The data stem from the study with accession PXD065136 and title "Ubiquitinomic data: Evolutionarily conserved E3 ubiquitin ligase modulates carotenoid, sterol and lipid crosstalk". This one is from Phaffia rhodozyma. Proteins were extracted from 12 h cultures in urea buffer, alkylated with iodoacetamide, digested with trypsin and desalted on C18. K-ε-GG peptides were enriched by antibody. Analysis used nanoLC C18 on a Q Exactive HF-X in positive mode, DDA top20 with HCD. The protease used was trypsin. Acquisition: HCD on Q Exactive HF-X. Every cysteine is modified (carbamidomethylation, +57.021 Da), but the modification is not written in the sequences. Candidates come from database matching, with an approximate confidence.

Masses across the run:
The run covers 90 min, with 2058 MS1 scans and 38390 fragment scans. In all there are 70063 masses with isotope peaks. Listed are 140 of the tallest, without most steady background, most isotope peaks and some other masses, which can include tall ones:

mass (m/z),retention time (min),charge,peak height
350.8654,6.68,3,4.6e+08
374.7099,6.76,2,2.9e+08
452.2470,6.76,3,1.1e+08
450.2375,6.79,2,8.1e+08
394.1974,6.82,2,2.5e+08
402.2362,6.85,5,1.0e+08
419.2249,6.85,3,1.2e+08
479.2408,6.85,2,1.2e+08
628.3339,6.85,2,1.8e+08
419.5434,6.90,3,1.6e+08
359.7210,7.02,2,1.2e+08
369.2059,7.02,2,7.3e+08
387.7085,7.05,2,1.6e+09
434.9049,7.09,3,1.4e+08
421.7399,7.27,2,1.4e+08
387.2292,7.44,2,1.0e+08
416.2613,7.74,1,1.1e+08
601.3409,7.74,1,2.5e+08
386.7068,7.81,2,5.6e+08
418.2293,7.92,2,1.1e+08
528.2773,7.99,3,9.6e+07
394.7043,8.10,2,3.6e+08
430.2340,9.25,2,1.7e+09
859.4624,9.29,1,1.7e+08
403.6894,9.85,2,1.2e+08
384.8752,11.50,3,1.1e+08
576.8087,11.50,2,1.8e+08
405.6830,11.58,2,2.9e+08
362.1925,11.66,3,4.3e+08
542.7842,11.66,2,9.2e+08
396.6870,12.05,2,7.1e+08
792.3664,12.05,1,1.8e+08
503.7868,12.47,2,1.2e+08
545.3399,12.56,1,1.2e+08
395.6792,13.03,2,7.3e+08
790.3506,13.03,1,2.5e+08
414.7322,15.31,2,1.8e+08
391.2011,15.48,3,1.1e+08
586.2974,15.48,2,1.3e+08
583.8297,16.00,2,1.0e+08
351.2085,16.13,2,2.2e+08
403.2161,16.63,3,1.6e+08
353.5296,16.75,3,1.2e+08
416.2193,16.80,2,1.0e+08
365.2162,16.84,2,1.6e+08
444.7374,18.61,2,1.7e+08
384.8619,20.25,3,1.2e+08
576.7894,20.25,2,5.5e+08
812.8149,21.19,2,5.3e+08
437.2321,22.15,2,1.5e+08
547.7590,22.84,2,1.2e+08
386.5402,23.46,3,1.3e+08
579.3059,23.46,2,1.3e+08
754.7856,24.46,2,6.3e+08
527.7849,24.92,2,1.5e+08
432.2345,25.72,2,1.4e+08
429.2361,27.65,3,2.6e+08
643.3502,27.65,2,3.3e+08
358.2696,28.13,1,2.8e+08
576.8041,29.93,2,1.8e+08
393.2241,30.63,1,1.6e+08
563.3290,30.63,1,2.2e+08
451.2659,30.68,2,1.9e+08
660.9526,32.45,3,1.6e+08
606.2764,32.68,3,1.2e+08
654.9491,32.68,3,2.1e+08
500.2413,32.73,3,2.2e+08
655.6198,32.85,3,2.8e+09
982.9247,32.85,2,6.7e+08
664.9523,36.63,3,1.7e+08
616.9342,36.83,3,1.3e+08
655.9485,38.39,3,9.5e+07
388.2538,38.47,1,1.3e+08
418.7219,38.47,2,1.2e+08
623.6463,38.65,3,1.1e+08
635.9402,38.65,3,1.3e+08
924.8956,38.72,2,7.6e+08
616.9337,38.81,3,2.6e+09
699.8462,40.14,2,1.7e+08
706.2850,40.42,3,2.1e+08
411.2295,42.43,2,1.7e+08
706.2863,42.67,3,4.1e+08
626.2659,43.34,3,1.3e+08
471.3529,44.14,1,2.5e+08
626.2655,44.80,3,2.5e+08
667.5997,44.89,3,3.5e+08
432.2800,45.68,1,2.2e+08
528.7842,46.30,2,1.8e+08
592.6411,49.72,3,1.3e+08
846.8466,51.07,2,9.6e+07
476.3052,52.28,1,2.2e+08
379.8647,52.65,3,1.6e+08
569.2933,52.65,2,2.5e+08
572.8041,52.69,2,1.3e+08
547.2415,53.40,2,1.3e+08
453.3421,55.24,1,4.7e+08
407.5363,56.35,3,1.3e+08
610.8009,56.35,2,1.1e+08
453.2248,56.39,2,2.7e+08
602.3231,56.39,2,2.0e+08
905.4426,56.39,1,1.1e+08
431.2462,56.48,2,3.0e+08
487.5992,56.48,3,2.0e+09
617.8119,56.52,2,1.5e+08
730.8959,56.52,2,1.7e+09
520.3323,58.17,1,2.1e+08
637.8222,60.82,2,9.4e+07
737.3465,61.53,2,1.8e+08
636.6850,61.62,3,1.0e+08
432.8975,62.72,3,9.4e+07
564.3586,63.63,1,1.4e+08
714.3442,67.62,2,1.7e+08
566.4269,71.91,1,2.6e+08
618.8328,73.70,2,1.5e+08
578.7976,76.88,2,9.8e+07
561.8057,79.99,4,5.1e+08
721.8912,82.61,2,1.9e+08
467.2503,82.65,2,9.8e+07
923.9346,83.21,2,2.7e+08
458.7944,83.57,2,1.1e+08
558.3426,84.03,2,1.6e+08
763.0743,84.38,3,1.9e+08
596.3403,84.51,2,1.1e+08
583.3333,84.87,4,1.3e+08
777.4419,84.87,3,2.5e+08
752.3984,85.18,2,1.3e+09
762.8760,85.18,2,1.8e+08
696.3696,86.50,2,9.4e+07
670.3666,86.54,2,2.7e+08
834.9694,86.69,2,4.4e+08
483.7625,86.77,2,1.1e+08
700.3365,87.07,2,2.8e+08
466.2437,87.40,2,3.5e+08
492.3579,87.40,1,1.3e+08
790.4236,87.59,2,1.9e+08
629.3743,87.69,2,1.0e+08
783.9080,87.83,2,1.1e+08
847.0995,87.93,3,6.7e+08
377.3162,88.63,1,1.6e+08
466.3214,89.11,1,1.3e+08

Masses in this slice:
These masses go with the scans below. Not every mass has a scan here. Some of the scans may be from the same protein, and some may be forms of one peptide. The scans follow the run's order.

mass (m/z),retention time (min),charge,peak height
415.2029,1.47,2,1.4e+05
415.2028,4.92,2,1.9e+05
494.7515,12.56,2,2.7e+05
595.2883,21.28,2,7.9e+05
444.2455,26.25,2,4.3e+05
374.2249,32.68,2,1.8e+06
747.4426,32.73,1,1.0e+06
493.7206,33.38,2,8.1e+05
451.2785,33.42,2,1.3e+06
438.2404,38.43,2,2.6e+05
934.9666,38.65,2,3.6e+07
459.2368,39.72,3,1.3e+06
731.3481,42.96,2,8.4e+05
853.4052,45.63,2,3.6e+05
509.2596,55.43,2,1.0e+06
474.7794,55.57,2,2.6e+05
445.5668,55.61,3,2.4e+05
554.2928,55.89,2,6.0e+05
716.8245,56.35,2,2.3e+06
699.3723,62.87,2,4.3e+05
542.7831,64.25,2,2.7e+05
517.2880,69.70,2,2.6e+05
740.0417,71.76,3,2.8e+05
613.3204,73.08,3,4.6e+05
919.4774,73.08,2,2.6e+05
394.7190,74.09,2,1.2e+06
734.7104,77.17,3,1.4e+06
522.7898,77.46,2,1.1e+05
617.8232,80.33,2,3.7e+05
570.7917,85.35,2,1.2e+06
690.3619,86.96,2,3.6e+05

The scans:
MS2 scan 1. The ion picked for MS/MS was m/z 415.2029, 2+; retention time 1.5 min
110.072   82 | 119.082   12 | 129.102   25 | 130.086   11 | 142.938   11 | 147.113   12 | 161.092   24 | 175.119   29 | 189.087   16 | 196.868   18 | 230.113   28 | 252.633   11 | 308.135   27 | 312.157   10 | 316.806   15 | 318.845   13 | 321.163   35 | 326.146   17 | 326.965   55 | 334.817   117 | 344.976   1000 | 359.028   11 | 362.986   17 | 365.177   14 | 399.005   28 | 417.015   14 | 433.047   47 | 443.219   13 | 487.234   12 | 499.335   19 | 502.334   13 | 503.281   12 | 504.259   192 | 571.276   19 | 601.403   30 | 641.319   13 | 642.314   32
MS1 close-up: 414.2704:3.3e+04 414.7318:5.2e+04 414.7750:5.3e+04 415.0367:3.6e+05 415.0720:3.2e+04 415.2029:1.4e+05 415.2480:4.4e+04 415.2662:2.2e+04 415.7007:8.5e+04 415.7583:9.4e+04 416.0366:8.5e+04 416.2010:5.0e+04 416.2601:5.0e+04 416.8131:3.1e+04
Proposed peptides:
1) TSHPMTR (0.85)
Explained peaks: 175.12 -> y1, 504.26 -> y4, 252.63 -> y4²⁺, 641.32 -> y5, 321.16 -> y5²⁺, 189.09 -> b2, 326.15 -> b3, 487.23 -> y4-NH3, 312.16 -> y5-H2O²⁺, 308.14 -> b3-H2O, 161.09 -> a2, 110.07 -> imm H

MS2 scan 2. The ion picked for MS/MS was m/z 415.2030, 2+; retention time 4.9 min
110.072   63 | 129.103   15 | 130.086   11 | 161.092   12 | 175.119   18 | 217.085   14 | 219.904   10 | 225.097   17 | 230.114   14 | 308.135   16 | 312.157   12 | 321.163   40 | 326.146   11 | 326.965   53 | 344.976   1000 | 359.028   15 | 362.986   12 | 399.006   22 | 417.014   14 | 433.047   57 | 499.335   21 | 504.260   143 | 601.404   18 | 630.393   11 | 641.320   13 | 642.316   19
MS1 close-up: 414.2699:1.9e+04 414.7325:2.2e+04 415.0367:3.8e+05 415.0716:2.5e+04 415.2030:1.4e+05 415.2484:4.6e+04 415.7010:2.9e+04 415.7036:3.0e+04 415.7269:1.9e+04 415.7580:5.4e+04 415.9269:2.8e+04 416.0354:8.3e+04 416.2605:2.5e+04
The same precursor as scan 1, but 3 min later. The peaks in common include scan 1's b3, y1, y4, y5 and y5²⁺.
Proposed peptides:
1) TSHPMTR (0.95)
Explained peaks: 175.12 -> y1, 504.26 -> y4, 641.32 -> y5, 321.16 -> y5²⁺, 326.15 -> b3, 312.16 -> y5-H2O²⁺, 308.14 -> b3-H2O, 161.09 -> a2, 110.07 -> imm H

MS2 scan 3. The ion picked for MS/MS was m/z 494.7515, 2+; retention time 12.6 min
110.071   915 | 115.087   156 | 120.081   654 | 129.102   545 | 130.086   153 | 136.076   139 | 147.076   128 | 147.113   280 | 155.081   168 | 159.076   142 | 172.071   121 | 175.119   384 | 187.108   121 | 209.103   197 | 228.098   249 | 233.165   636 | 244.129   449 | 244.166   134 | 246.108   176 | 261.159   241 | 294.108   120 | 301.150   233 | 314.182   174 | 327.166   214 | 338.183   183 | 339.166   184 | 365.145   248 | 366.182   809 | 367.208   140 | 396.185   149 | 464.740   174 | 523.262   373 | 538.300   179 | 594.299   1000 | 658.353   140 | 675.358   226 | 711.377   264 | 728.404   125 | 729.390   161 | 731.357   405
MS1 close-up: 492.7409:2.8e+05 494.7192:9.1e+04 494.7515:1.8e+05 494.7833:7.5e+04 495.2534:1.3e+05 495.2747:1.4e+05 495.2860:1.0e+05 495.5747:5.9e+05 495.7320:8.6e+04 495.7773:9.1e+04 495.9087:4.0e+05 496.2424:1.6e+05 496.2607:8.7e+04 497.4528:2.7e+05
Proposed peptides:
1) GSIHAYANR (0.99)
Explained peaks: 175.12 -> y1, 523.26 -> y4, 594.30 -> y5, 731.36 -> y6, 366.18 -> y6²⁺, 338.18 -> internal SIH, 110.07 -> imm H, 136.08 -> imm Y

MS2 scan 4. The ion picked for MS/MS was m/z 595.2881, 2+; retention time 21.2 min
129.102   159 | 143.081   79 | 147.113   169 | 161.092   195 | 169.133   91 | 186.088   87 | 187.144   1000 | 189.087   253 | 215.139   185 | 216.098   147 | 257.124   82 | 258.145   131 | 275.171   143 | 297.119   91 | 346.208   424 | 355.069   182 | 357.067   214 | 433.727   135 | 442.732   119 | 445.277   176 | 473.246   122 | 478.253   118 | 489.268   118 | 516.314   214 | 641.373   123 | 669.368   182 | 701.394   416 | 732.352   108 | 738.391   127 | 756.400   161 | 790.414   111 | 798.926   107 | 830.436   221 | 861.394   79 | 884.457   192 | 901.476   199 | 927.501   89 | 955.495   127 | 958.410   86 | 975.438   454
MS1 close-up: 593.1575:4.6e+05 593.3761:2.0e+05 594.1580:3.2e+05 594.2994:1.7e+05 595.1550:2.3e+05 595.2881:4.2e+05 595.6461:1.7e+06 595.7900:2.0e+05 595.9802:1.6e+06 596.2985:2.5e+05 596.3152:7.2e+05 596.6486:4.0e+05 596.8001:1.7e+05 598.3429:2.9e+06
Proposed peptides:
1) TINENEGGIDK (0.99)
Explained peaks: 147.11 -> y1, 489.27 -> y5, 732.35 -> y7, 861.39 -> y8, 975.44 -> y9, 215.14 -> b2, 129.10 -> y1-H2O, 958.41 -> y9-NH3, 187.14 -> a2
Likely also present: TSQRPVSQAEGQAVAQK, charge 3, m/z 595.65; its peaks: 189.09 -> b2, 275.17 -> y2, 346.21 -> y3, 445.28 -> y4, 473.25 -> b4, 516.31 -> y5, 669.37 -> b6, 701.39 -> y7, 756.40 -> b7, 830.44 -> y8, 884.46 -> b8, 901.48 -> y9, 955.50 -> b9

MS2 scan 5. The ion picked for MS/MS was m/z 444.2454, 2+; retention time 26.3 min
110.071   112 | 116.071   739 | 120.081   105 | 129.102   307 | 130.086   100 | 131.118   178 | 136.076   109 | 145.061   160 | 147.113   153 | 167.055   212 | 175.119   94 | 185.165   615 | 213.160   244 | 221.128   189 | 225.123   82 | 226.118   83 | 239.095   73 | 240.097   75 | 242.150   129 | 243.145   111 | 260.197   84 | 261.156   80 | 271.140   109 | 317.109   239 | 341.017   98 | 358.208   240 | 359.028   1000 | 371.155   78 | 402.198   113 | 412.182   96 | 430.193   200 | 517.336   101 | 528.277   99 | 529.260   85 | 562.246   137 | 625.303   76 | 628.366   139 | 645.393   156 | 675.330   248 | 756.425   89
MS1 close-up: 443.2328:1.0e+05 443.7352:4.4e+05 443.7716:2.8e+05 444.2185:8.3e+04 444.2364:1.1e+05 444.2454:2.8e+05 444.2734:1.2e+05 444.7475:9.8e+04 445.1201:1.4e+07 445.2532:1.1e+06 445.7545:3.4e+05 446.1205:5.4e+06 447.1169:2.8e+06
Proposed peptides:
1) LVLGNKDE (0.45)
Explained peaks: 562.25 -> y5, 675.33 -> y6, 213.16 -> b2, 185.17 -> a2

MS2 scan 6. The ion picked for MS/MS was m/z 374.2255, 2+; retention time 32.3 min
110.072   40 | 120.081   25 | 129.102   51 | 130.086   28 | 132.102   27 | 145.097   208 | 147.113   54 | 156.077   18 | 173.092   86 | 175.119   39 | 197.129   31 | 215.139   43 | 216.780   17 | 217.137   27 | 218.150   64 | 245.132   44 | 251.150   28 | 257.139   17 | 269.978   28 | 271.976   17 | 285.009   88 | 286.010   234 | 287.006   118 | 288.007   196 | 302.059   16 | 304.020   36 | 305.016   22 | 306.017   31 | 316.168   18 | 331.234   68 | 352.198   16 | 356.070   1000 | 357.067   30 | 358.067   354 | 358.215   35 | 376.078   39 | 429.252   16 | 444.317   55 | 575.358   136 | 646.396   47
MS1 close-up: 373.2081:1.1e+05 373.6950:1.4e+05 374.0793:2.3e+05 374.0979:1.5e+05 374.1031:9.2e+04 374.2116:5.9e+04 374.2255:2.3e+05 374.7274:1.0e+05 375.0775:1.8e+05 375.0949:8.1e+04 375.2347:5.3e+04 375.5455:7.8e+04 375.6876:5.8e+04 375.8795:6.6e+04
Proposed peptides:
1) TAMILAK (0.99)
Explained peaks: 147.11 -> y1, 218.15 -> y2, 331.23 -> y3, 444.32 -> y4, 575.36 -> y5, 646.40 -> y6, 173.09 -> b2, 129.10 -> y1-H2O, 130.09 -> y1-NH3, 145.10 -> a2, 316.17 -> internal AMI, 358.22 -> internal MIL, 429.25 -> internal AMIL

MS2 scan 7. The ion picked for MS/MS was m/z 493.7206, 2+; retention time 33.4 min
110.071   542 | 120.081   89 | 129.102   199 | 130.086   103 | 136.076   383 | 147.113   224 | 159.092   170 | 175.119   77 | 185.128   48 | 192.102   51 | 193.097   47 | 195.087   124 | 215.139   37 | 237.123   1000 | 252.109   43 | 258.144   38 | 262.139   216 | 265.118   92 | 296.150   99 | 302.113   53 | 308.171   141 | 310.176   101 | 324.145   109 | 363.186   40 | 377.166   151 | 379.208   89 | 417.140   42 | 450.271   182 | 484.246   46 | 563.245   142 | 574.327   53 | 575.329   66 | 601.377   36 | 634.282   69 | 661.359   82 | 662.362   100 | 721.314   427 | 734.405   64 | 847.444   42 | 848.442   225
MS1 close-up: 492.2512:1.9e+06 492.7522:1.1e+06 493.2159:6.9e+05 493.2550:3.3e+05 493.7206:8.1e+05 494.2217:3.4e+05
Proposed peptides:
1) TYSAWDDK with an M+1 precursor (0.99)
Explained peaks: 147.11 -> y1, 262.14 -> y2, 377.17 -> y3, 563.25 -> y4, 634.28 -> y5, 721.31 -> y6, 265.12 -> b2, 129.10 -> y1-H2O, 130.09 -> y1-NH3, 237.12 -> a2, 302.11 -> internal WD, 417.14 -> internal WDD, 136.08 -> imm Y, 159.09 -> imm W

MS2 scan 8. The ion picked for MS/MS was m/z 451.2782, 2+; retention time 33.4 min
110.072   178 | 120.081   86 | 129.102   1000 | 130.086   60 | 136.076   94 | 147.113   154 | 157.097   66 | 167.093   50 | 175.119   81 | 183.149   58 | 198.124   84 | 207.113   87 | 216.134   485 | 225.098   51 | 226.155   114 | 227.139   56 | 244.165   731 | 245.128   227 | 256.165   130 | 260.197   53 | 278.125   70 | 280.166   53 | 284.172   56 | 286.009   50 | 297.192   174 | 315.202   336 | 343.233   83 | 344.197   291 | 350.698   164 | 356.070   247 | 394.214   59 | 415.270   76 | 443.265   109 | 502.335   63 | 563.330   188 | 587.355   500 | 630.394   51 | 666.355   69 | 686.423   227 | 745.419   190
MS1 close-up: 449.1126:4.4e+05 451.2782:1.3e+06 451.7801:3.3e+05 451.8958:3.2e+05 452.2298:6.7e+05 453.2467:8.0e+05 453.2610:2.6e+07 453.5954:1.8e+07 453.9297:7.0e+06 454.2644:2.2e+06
Proposed peptides:
1) SKVPFVPK (0.99)
Explained peaks: 147.11 -> y1, 244.17 -> y2, 343.23 -> y3, 587.36 -> y5, 686.42 -> y6, 216.13 -> b2, 315.20 -> b3, 280.17 -> b5²⁺, 129.10 -> y1-H2O, 130.09 -> y1-NH3, 226.16 -> y2-H2O, 227.14 -> y2-NH3, 198.12 -> b2-H2O, 297.19 -> b3-H2O, 245.13 -> internal PF, 344.20 -> internal VPF, 443.27 -> internal VPFV, 120.08 -> imm F

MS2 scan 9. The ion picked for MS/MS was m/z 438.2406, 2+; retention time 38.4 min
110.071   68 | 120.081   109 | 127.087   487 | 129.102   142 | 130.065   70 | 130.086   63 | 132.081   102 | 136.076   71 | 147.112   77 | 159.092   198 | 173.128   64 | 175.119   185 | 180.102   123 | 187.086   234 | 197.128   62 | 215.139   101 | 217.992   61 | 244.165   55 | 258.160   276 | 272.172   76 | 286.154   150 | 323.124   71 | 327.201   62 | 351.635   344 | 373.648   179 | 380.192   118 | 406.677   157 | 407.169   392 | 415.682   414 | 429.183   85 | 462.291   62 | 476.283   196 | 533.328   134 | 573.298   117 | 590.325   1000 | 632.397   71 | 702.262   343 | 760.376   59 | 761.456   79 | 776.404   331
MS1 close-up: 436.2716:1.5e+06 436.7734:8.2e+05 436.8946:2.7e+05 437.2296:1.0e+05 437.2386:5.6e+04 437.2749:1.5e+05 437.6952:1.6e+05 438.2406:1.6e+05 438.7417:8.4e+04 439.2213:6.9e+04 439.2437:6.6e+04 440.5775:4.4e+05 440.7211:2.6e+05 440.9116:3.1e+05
Proposed peptides:
1) VWNSLTR (0.98)
Explained peaks: 175.12 -> y1, 476.28 -> y4, 590.33 -> y5, 776.40 -> y6, 286.15 -> b2, 573.30 -> y5-NH3, 380.19 -> y6-NH3²⁺, 258.16 -> a2, 159.09 -> imm W

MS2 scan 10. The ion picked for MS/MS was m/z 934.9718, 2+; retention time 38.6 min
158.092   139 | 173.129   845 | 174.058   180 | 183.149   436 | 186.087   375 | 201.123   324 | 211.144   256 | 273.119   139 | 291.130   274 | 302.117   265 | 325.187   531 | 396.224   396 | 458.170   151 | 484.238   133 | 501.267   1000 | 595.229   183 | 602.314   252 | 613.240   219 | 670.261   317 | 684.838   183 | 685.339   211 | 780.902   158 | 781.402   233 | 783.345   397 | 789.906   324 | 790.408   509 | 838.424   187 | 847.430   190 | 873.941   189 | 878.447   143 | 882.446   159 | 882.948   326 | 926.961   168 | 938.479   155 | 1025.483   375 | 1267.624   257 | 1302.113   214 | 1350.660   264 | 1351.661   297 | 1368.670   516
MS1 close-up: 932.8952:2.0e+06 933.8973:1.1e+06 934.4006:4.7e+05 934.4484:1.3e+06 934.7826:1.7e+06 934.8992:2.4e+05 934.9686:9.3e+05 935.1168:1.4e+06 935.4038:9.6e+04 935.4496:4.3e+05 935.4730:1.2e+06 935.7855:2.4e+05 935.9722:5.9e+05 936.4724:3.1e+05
Proposed peptides: no reliable match

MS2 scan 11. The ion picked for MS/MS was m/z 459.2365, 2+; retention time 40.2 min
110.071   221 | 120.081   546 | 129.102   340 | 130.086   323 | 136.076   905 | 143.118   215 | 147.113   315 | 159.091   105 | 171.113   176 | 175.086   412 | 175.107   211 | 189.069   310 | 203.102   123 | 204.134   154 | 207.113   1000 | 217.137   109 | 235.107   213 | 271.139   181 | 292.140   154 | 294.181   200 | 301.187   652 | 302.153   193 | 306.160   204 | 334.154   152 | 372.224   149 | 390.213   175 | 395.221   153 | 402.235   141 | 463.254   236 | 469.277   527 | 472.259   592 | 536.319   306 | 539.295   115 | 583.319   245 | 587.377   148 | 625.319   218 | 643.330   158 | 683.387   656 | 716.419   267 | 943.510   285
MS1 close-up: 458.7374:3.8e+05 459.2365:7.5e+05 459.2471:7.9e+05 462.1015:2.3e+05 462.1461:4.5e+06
Proposed peptides:
1) FWNPPQK with an M+1 precursor (0.90)
Explained peaks: 147.11 -> y1, 372.22 -> y3, 469.28 -> y4, 583.32 -> y5, 334.15 -> b2, 129.10 -> y1-H2O, 130.09 -> y1-NH3, 306.16 -> a2, 120.08 -> imm F, 159.09 -> imm W

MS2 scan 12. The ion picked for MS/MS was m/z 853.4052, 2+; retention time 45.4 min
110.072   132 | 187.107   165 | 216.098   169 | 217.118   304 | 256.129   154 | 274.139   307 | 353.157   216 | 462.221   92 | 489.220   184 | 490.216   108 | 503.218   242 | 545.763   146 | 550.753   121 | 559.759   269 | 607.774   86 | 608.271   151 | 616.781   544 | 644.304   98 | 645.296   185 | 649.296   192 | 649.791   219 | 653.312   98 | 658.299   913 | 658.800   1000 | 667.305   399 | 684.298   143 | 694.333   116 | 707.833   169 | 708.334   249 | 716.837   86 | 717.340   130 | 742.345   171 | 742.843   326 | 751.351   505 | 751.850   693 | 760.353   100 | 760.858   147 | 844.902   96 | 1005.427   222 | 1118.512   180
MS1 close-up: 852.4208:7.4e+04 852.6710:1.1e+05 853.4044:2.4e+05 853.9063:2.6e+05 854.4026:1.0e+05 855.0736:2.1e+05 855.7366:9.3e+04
Proposed peptides: no confident match

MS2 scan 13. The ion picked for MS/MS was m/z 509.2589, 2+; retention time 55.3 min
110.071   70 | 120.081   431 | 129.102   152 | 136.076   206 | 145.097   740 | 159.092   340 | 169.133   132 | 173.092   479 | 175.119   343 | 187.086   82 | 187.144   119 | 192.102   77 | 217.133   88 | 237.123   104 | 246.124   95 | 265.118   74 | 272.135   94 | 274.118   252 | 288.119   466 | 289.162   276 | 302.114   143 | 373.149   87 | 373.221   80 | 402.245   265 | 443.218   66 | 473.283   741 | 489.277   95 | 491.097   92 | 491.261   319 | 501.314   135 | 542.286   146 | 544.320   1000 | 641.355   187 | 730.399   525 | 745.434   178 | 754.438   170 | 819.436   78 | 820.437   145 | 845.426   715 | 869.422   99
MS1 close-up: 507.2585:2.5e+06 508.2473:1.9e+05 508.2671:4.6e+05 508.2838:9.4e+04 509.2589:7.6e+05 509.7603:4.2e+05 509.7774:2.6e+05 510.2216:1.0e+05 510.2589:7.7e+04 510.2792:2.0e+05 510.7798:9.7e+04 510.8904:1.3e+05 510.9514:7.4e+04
Proposed peptides:
1) TADWAAIGGR (0.99)
Explained peaks: 175.12 -> y1, 289.16 -> y3, 402.25 -> y4, 473.28 -> y5, 544.32 -> y6, 730.40 -> y7, 845.43 -> y8, 173.09 -> b2, 288.12 -> b3, 272.14 -> y3-NH3, 145.10 -> a2, 274.12 -> internal DW-CO, 302.11 -> internal DW, 373.15 -> internal ADW, 159.09 -> imm W

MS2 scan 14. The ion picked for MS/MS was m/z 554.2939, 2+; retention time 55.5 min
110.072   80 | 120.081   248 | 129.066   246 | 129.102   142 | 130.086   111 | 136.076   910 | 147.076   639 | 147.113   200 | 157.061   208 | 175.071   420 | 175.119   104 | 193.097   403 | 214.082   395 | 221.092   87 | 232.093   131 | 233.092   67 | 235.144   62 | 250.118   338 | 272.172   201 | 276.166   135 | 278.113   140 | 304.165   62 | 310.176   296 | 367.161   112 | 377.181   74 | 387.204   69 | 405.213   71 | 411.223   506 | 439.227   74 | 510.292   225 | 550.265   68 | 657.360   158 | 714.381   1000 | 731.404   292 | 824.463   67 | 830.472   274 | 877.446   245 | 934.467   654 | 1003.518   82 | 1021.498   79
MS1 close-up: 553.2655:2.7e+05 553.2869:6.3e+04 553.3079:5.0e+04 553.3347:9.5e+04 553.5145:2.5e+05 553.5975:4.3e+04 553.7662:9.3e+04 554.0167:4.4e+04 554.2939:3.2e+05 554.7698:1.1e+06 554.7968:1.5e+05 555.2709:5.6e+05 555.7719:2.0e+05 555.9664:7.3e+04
Proposed peptides:
1) NYVTQDVLR (0.90)
Explained peaks: 175.12 -> y1, 731.40 -> y6, 830.47 -> y7, 278.11 -> b2, 377.18 -> b3, 714.38 -> y6-NH3, 250.12 -> a2, 136.08 -> imm Y
Likely also present: SSGYGFVTYK, charge 2, m/z 554.77; its peaks: 147.11 -> y1, 175.07 -> b2, 232.09 -> b3, 310.18 -> y2, 411.22 -> y3, 510.29 -> y4, 657.36 -> y5, 877.45 -> y7, 934.47 -> y8, 1021.50 -> y9

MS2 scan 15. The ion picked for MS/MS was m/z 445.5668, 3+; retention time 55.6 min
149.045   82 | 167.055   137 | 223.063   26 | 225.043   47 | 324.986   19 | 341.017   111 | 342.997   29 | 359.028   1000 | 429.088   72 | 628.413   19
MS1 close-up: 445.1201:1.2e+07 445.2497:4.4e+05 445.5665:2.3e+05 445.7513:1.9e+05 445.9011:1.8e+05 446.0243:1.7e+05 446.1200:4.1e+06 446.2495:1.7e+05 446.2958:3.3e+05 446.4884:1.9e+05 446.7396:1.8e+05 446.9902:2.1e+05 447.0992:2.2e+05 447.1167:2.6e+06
Proposed peptides:
1) LFNYGSHEVLR (0.60)
Explained peaks: none made

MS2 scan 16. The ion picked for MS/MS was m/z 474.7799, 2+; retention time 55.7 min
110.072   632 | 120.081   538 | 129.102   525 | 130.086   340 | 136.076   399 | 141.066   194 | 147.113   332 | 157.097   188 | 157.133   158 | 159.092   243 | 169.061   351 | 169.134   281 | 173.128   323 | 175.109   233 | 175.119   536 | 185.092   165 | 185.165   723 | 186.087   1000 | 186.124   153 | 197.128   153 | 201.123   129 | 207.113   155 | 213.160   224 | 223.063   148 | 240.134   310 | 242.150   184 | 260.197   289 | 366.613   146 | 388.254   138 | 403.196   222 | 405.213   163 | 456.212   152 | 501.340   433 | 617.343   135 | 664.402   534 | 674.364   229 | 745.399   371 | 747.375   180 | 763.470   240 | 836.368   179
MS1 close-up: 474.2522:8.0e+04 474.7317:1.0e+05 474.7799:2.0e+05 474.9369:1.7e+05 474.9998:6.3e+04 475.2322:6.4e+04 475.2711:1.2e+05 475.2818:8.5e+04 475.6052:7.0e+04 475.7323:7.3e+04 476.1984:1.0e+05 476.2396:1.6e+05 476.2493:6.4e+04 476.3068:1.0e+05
Proposed peptides:
1) ANVYLQLK (0.99)
Explained peaks: 147.11 -> y1, 260.20 -> y2, 388.25 -> y3, 501.34 -> y4, 664.40 -> y5, 763.47 -> y6, 186.09 -> b2, 129.10 -> y1-H2O, 130.09 -> y1-NH3, 169.06 -> b2-NH3, 405.21 -> internal YLQ, 136.08 -> imm Y

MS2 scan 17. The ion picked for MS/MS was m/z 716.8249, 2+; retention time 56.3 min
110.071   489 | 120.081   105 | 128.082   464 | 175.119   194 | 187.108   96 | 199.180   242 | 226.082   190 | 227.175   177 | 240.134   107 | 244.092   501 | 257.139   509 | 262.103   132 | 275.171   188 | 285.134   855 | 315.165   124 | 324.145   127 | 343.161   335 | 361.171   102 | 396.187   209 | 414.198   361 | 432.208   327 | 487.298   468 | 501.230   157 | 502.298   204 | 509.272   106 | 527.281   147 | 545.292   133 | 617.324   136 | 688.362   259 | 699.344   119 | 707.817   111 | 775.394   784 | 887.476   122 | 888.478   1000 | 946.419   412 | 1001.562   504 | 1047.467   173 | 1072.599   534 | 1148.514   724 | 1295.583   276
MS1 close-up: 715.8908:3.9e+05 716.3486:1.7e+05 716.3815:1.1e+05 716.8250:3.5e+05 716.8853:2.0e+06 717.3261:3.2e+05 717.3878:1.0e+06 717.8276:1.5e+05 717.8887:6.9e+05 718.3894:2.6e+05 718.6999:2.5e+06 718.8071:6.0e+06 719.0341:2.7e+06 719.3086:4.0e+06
Proposed peptides:
1) HFTTPMEWNNR (0.99)
Explained peaks: 175.12 -> y1, 946.42 -> y7, 1047.47 -> y8, 1148.51 -> y9, 1295.58 -> y10, 285.13 -> b2, 257.14 -> a2, 707.82 -> precursor-H2O²⁺, 110.07 -> imm H, 120.08 -> imm F
Likely also present: SSSVAIISADNIQK, charge 2, m/z 716.89; its peaks: 262.10 -> b3, 275.17 -> y2, 361.17 -> b4, 432.21 -> b5, 502.30 -> y4, 545.29 -> b6, 617.32 -> y5, 688.36 -> y6, 775.39 -> y7, 888.48 -> y8, 1001.56 -> y9, 1072.60 -> y10

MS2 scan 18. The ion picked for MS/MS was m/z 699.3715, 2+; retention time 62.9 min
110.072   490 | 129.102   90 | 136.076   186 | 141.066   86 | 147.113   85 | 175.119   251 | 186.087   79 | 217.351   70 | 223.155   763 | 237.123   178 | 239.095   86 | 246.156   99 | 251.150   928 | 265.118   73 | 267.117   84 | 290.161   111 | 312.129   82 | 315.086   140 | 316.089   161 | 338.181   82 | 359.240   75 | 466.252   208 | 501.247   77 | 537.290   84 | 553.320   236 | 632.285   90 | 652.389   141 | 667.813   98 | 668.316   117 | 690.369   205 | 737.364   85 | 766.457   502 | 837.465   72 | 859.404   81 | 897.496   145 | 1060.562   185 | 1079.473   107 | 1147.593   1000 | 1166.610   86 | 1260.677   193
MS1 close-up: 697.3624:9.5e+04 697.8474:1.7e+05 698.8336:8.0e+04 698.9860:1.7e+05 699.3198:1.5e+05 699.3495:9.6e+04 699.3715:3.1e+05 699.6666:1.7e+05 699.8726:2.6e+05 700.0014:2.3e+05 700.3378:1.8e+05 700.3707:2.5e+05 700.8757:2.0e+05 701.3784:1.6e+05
Proposed peptides:
1) HLSYMPIVAGGPR (0.99)
Explained peaks: 175.12 -> y1, 766.46 -> y8, 897.50 -> y9, 1060.56 -> y10, 1147.59 -> y11, 1260.68 -> y12, 251.15 -> b2, 338.18 -> b3, 501.25 -> b4, 632.29 -> b5, 223.16 -> a2, 690.37 -> precursor-H2O²⁺, 186.09 -> internal AGG, 110.07 -> imm H, 136.08 -> imm Y

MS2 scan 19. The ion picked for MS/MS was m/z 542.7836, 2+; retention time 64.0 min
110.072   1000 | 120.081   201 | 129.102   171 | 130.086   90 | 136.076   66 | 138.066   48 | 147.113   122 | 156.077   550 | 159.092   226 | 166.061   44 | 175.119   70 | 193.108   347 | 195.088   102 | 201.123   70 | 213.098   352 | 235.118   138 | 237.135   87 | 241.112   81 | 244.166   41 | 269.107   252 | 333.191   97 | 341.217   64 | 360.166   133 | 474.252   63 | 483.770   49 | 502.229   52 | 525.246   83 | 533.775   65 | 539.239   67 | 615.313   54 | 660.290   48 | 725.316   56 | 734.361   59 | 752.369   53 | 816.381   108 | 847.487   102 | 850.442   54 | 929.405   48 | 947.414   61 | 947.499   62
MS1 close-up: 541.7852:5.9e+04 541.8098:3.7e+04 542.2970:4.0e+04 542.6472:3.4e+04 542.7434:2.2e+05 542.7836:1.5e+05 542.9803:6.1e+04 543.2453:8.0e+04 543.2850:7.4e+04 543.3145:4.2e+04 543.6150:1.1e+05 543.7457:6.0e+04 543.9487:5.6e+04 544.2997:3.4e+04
Proposed peptides:
1) HPADFALWK (0.99)
Explained peaks: 147.11 -> y1, 333.19 -> y2, 850.44 -> y7, 947.50 -> y8, 474.25 -> y8²⁺, 235.12 -> b2, 752.37 -> b7, 129.10 -> y1-H2O, 130.09 -> y1-NH3, 734.36 -> b7-H2O, 533.78 -> precursor-H2O²⁺, 502.23 -> internal PADFA, 615.31 -> internal PADFAL, 110.07 -> imm H, 120.08 -> imm F, 159.09 -> imm W

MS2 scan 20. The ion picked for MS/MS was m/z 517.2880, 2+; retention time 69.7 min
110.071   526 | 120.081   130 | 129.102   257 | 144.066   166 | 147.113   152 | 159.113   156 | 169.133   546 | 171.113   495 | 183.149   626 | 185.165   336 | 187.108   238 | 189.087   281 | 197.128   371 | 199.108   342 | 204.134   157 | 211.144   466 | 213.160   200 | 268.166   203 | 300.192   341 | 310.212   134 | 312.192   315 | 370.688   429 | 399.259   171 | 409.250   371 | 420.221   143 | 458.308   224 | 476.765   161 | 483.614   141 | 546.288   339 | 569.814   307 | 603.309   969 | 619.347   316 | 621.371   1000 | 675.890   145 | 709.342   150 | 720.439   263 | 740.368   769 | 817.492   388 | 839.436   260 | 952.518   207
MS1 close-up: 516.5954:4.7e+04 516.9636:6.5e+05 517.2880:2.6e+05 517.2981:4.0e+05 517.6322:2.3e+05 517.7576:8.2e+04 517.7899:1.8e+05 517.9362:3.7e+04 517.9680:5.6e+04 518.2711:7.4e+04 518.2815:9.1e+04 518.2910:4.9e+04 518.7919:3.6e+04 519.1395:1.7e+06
Proposed peptides:
1) DTPVYLLGR (0.99)
Explained peaks: 458.31 -> y4, 621.37 -> y5, 720.44 -> y6, 817.49 -> y7, 409.25 -> y7²⁺, 189.09 -> a2

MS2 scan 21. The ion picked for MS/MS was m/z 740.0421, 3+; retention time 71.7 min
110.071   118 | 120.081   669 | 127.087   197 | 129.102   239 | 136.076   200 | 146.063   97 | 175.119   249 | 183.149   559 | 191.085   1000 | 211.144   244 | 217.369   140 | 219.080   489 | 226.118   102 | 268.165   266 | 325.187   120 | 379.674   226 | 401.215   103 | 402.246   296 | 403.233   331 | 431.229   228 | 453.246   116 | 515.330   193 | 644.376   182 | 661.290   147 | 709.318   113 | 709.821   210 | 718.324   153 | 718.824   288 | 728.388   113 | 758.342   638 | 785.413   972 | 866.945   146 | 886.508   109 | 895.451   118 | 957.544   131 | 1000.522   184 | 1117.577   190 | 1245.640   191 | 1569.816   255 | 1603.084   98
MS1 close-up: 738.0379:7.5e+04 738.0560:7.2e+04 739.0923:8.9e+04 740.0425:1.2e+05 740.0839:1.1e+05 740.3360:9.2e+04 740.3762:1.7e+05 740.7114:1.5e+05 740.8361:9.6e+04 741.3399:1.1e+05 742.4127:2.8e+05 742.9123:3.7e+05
Proposed peptides:
1) M[+15.9949]APIGYPAGVQCAK[+114.0429]EIGAVR (0.99)
Explained peaks: 175.12 -> y1, 402.25 -> y4, 515.33 -> y5, 644.38 -> y6, 886.51 -> y7, 957.54 -> y8, 1117.58 -> y9, 1245.64 -> y10, 1569.82 -> y14, 785.41 -> y14²⁺, 866.95 -> y15²⁺, 895.45 -> y16²⁺, 1000.52 -> y18²⁺, 219.08 -> b2, 191.09 -> a2, 183.15 -> internal PI-CO, 211.14 -> internal PI, 226.12 -> internal PAG, 268.17 -> internal PIG, 325.19 -> internal PAGV, 431.23 -> internal PIGY, 453.25 -> internal PAGVQ, 136.08 -> imm Y

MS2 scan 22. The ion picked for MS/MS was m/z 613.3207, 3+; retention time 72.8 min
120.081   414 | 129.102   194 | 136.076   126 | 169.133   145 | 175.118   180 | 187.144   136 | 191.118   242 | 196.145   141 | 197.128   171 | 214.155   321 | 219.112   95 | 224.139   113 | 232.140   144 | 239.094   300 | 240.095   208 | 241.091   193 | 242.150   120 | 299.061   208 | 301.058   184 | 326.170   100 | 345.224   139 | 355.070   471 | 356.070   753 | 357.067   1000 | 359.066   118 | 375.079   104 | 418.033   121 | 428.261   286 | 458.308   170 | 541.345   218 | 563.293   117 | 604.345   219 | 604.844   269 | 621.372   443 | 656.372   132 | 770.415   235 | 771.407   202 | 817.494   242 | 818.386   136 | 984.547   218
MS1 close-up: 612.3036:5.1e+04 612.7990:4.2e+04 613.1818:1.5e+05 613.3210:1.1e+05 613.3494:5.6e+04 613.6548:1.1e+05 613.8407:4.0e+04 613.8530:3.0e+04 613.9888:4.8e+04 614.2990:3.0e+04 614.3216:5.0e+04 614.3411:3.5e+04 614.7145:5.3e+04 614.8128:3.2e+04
Compared with scan 20, the neutral mass is about 804.38 Da heavier. Shared peaks include that scan's y4, y5 and y7.
Proposed peptides:
1) AFQSEK[+114.0429]DTPVYLLGR (0.99)
Explained peaks: 175.12 -> y1, 232.14 -> y2, 345.22 -> y3, 458.31 -> y4, 621.37 -> y5, 817.49 -> y7, 219.11 -> b2, 604.35 -> y5-NH3, 191.12 -> a2, 120.08 -> imm F, 136.08 -> imm Y

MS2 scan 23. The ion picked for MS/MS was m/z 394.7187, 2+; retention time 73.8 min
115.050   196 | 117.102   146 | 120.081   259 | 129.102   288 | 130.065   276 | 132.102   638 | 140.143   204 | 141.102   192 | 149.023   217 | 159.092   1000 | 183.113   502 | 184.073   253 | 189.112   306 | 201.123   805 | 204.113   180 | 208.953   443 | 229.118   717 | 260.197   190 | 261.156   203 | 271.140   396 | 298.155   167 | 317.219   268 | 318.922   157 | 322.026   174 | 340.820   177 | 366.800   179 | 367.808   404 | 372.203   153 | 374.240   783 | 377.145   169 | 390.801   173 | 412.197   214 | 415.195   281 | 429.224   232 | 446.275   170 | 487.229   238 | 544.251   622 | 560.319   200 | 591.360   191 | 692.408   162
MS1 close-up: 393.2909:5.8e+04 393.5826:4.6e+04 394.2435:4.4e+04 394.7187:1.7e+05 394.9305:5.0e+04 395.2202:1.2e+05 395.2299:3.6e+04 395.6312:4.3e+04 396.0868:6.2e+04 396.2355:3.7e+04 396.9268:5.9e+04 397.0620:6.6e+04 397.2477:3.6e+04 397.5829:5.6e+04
Proposed peptides: not identified

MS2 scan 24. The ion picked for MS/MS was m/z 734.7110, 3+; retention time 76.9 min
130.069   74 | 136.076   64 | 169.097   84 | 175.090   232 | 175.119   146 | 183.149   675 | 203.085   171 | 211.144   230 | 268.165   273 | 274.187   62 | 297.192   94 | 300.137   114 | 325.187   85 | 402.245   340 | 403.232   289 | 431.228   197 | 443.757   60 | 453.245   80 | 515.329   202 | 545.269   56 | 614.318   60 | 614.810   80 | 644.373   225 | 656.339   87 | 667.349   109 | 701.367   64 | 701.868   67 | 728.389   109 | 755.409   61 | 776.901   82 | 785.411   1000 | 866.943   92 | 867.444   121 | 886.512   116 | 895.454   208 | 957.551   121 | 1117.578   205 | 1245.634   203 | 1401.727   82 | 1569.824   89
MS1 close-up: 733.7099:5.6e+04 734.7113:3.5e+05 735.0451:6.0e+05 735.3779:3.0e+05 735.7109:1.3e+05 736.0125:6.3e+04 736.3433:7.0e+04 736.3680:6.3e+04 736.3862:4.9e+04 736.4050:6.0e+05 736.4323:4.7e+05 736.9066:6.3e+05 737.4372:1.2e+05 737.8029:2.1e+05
Relative to scan 21, this peptide measures about 15.99 Da lighter. The peaks in common include that scan's y7, y8, y9, y10, y14, y14²⁺, y15²⁺ and y16²⁺. Moved by the same mass: scan 21's b2 to 203.09.
Proposed peptides:
1) MAPIGYPAGVQCAK[+114.0429]EIGAVR (0.99)
Explained peaks: 175.12 -> y1, 274.19 -> y2, 402.25 -> y4, 515.33 -> y5, 644.37 -> y6, 886.51 -> y7, 443.76 -> y7²⁺, 957.55 -> y8, 1117.58 -> y9, 1245.63 -> y10, 1401.73 -> y12, 701.37 -> y12²⁺, 1569.82 -> y14, 785.41 -> y14²⁺, 866.94 -> y15²⁺, 895.45 -> y16²⁺, 667.35 -> y18³⁺, 203.09 -> b2, 300.14 -> b3, 614.32 -> y10-H2O²⁺, 614.81 -> y10-NH3²⁺, 776.90 -> y14-NH3²⁺, 175.09 -> a2, 169.10 -> internal AP, 183.15 -> internal PI-CO, 211.14 -> internal PI, 268.17 -> internal PIG, 325.19 -> internal PAGV, 431.23 -> internal PIGY, 453.25 -> internal PAGVQ, 136.08 -> imm Y, 701.87 -> y12²⁺ M+1, 867.44 -> y15²⁺ M+1

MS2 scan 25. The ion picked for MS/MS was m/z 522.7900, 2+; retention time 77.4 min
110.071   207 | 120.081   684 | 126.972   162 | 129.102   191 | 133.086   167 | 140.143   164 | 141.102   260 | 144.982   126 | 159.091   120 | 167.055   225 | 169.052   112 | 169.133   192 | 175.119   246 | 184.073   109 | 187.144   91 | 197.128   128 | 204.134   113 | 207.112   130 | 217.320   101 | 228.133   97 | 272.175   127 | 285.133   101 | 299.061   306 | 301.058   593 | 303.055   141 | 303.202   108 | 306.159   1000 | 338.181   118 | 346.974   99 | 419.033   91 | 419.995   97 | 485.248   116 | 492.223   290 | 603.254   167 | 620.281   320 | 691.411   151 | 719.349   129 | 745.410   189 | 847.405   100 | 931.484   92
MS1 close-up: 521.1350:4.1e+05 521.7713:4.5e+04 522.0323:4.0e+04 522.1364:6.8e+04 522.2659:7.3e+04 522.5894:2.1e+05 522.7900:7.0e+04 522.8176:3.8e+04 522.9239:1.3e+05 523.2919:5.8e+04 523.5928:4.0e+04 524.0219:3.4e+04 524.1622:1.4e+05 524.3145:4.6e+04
Proposed peptides:
1) IWDDVLVGK (0.90)
Explained peaks: 204.13 -> y2, 303.20 -> y3, 745.41 -> y7, 931.48 -> y8, 129.10 -> y1-H2O, 272.18 -> a2, 159.09 -> imm W
Likely also present: FSLHFSQVQADMR, charge 3, m/z 522.59; its peaks: 175.12 -> y1, 306.16 -> y2, 485.25 -> b4, 492.22 -> y4, 620.28 -> y5, 719.35 -> b6, 847.41 -> b7

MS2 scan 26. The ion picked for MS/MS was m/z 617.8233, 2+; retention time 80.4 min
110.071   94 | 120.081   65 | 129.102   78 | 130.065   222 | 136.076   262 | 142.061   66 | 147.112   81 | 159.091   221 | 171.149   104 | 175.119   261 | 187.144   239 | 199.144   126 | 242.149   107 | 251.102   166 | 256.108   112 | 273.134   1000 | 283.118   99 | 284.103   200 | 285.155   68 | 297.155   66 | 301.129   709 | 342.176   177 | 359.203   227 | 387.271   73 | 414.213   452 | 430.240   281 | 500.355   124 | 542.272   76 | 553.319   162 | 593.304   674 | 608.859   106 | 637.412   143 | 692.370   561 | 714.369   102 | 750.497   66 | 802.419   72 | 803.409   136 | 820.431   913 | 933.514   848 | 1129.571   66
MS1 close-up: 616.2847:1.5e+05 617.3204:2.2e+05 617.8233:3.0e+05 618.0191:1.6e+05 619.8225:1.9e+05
Proposed peptides:
1) NWLQVYAPSR with an M+1 precursor (0.99)
Explained peaks: 175.12 -> y1, 359.20 -> y3, 430.24 -> y4, 593.30 -> y5, 297.16 -> y5²⁺, 692.37 -> y6, 820.43 -> y7, 933.51 -> y8, 301.13 -> b2, 414.21 -> b3, 542.27 -> b4, 342.18 -> y3-NH3, 802.42 -> y7-H2O, 803.41 -> y7-NH3, 283.12 -> b2-H2O, 284.10 -> b2-NH3, 273.13 -> a2, 242.15 -> internal LQ, 136.08 -> imm Y, 159.09 -> imm W

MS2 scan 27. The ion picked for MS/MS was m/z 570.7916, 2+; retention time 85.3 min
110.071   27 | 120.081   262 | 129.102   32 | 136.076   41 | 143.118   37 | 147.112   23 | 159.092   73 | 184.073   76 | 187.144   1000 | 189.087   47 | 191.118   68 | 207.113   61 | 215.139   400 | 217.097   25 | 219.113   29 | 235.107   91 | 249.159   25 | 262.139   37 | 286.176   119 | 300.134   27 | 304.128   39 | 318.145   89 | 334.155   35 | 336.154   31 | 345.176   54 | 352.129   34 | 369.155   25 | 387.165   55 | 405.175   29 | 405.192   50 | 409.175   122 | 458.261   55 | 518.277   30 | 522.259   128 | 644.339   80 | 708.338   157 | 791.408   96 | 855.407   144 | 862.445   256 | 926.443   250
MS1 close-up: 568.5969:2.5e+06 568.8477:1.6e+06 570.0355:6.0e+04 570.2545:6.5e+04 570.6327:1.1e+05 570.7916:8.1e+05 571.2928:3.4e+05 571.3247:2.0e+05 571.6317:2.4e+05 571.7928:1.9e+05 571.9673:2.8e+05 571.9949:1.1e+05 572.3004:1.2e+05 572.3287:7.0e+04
Proposed peptides:
1) TLAFWLM[+15.9949]DK (0.99)
Explained peaks: 147.11 -> y1, 262.14 -> y2, 409.18 -> y3, 522.26 -> y4, 708.34 -> y5, 855.41 -> y6, 926.44 -> y7, 215.14 -> b2, 286.18 -> b3, 129.10 -> y1-H2O, 345.18 -> y3-CH4SO, 458.26 -> y4-CH4SO, 644.34 -> y5-CH4SO, 791.41 -> y6-CH4SO, 862.45 -> y7-CH4SO, 187.14 -> a2, 191.12 -> internal AF-CO, 219.11 -> internal AF, 334.16 -> internal FW, 405.19 -> internal AFW, 518.28 -> internal LAFW, 120.08 -> imm F, 159.09 -> imm W

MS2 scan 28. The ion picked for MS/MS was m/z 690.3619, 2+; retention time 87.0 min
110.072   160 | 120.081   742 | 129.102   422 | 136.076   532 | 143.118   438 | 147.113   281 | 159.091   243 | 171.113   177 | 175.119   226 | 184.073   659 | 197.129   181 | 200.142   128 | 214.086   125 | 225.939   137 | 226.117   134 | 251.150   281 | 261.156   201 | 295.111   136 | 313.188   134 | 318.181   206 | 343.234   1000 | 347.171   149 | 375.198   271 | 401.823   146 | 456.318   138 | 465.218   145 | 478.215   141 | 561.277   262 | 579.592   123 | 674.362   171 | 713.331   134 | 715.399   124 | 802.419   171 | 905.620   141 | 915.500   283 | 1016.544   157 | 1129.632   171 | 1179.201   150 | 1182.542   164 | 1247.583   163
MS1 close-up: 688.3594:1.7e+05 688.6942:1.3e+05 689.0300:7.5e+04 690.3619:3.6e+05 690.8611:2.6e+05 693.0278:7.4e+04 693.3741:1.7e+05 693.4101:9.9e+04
Proposed peptides:
1) LGFM[+15.9949]LQLWNNK (0.99)
Explained peaks: 147.11 -> y1, 261.16 -> y2, 375.20 -> y3, 561.28 -> y4, 674.36 -> y5, 802.42 -> y6, 915.50 -> y7, 171.11 -> b2, 318.18 -> b3, 465.22 -> b4, 129.10 -> y1-H2O, 143.12 -> a2, 120.08 -> imm F, 159.09 -> imm W

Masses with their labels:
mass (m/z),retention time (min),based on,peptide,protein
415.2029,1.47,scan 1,TSHPMTR,"1,4-alpha-glucan-branching enzyme (A0A0F7SMD3)"
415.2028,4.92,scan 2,TSHPMTR,"1,4-alpha-glucan-branching enzyme (A0A0F7SMD3)"
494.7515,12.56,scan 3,GSIHAYANR,"5-aminolevulinate synthase, mitochondrial (A0A0F7SGN8)"
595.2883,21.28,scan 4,TINENEGGIDK,"1,4-alpha-glucan-branching enzyme (A0A0F7SMD3)"
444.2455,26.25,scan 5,LVLGNKDE (only a guess),"Uncharacterized protein (A0A0F7SIA2), if the peptide is right"
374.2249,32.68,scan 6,TAMILAK,"1,4-alpha-glucan-branching enzyme (A0A0F7SMD3)"
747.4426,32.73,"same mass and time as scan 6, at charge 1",TAMILAK,"1,4-alpha-glucan-branching enzyme (A0A0F7SMD3)"
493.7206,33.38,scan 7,TYSAWDDK with an M+1 precursor,cysteine--tRNA ligase (A0A0F7SK23)
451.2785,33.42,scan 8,SKVPFVPK,cysteine--tRNA ligase (A0A0F7SK23)
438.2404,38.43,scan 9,VWNSLTR,cysteine--tRNA ligase (A0A0F7SK23)
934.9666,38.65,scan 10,unknown,-
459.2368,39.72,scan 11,FWNPPQK with an M+1 precursor,"1,4-alpha-glucan-branching enzyme (A0A0F7SMD3)"
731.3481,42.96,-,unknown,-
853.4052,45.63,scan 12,unknown,-
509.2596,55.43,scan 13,TADWAAIGGR,"5-aminolevulinate synthase, mitochondrial (A0A0F7SGN8)"
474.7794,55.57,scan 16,ANVYLQLK,cysteine--tRNA ligase (A0A0F7SK23)
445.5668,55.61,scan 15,LFNYGSHEVLR (uncertain),"1,4-alpha-glucan-branching enzyme (A0A0F7SMD3), if the peptide is right"
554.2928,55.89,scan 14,NYVTQDVLR,cysteine--tRNA ligase (A0A0F7SK23)
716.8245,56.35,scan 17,HFTTPMEWNNR,"1,4-alpha-glucan-branching enzyme (A0A0F7SMD3)"
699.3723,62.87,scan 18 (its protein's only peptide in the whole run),HLSYMPIVAGGPR,Putative metallopeptidase (A0A0F7SXI7) (rests on one peptide)
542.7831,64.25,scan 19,HPADFALWK,cysteine--tRNA ligase (A0A0F7SK23)
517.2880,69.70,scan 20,DTPVYLLGR,Uncharacterized protein (A0A0F7SIA2)
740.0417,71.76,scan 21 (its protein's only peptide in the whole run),M[+15.9949]APIGYPAGVQCAK[+114.0429]EIGAVR,Small gtpase rac1p (A0A0F7SEB1) (rests on one peptide)
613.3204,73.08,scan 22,AFQSEK[+114.0429]DTPVYLLGR,Uncharacterized protein (A0A0F7SIA2)
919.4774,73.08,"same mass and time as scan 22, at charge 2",AFQSEK[+114.0429]DTPVYLLGR,Uncharacterized protein (A0A0F7SIA2)
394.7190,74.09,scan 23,unknown,-
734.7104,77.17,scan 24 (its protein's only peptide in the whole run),MAPIGYPAGVQCAK[+114.0429]EIGAVR,Small gtpase rac1p (A0A0F7SEB1) (rests on one peptide)
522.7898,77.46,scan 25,IWDDVLVGK,cysteine--tRNA ligase (A0A0F7SK23)
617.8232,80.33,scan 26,NWLQVYAPSR with an M+1 precursor,"1,4-alpha-glucan-branching enzyme (A0A0F7SMD3)"
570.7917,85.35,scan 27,TLAFWLM[+15.9949]DK,"1,4-alpha-glucan-branching enzyme (A0A0F7SMD3)"
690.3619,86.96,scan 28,LGFM[+15.9949]LQLWNNK,cysteine--tRNA ligase (A0A0F7SK23)

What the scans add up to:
- Scans 1, 2, 4, 6, 11, 17, 26 and 27: 7 peptides of 1,4-alpha-glucan-branching enzyme (A0A0F7SMD3, Phaffia rhodozyma). These scans cover residues 42-52, 97-103, 165-171, 484-492, 663-673 and 675-691 of its 693 residues. Scan 15 may belong here too.
- Scans 3 and 13: 2 peptides of 5-aminolevulinate synthase, mitochondrial (A0A0F7SGN8, Phaffia rhodozyma). These scans cover residues 110-118 and 598-607 of its 707 residues.
- Scans 7, 8, 9, 14, 16, 19, 25 and 28: 8 peptides of cysteine--tRNA ligase (A0A0F7SK23, Phaffia rhodozyma). These scans cover residues 56-70, 95-103, 185-193, 380-388, 495-505, 592-599 and 765-772 of its 816 residues.
- Scans 20 and 22: 2 peptides of Uncharacterized protein (A0A0F7SIA2, Phaffia rhodozyma). These scans cover residues 34-48 of its 81 residues. Scan 5 may belong here too.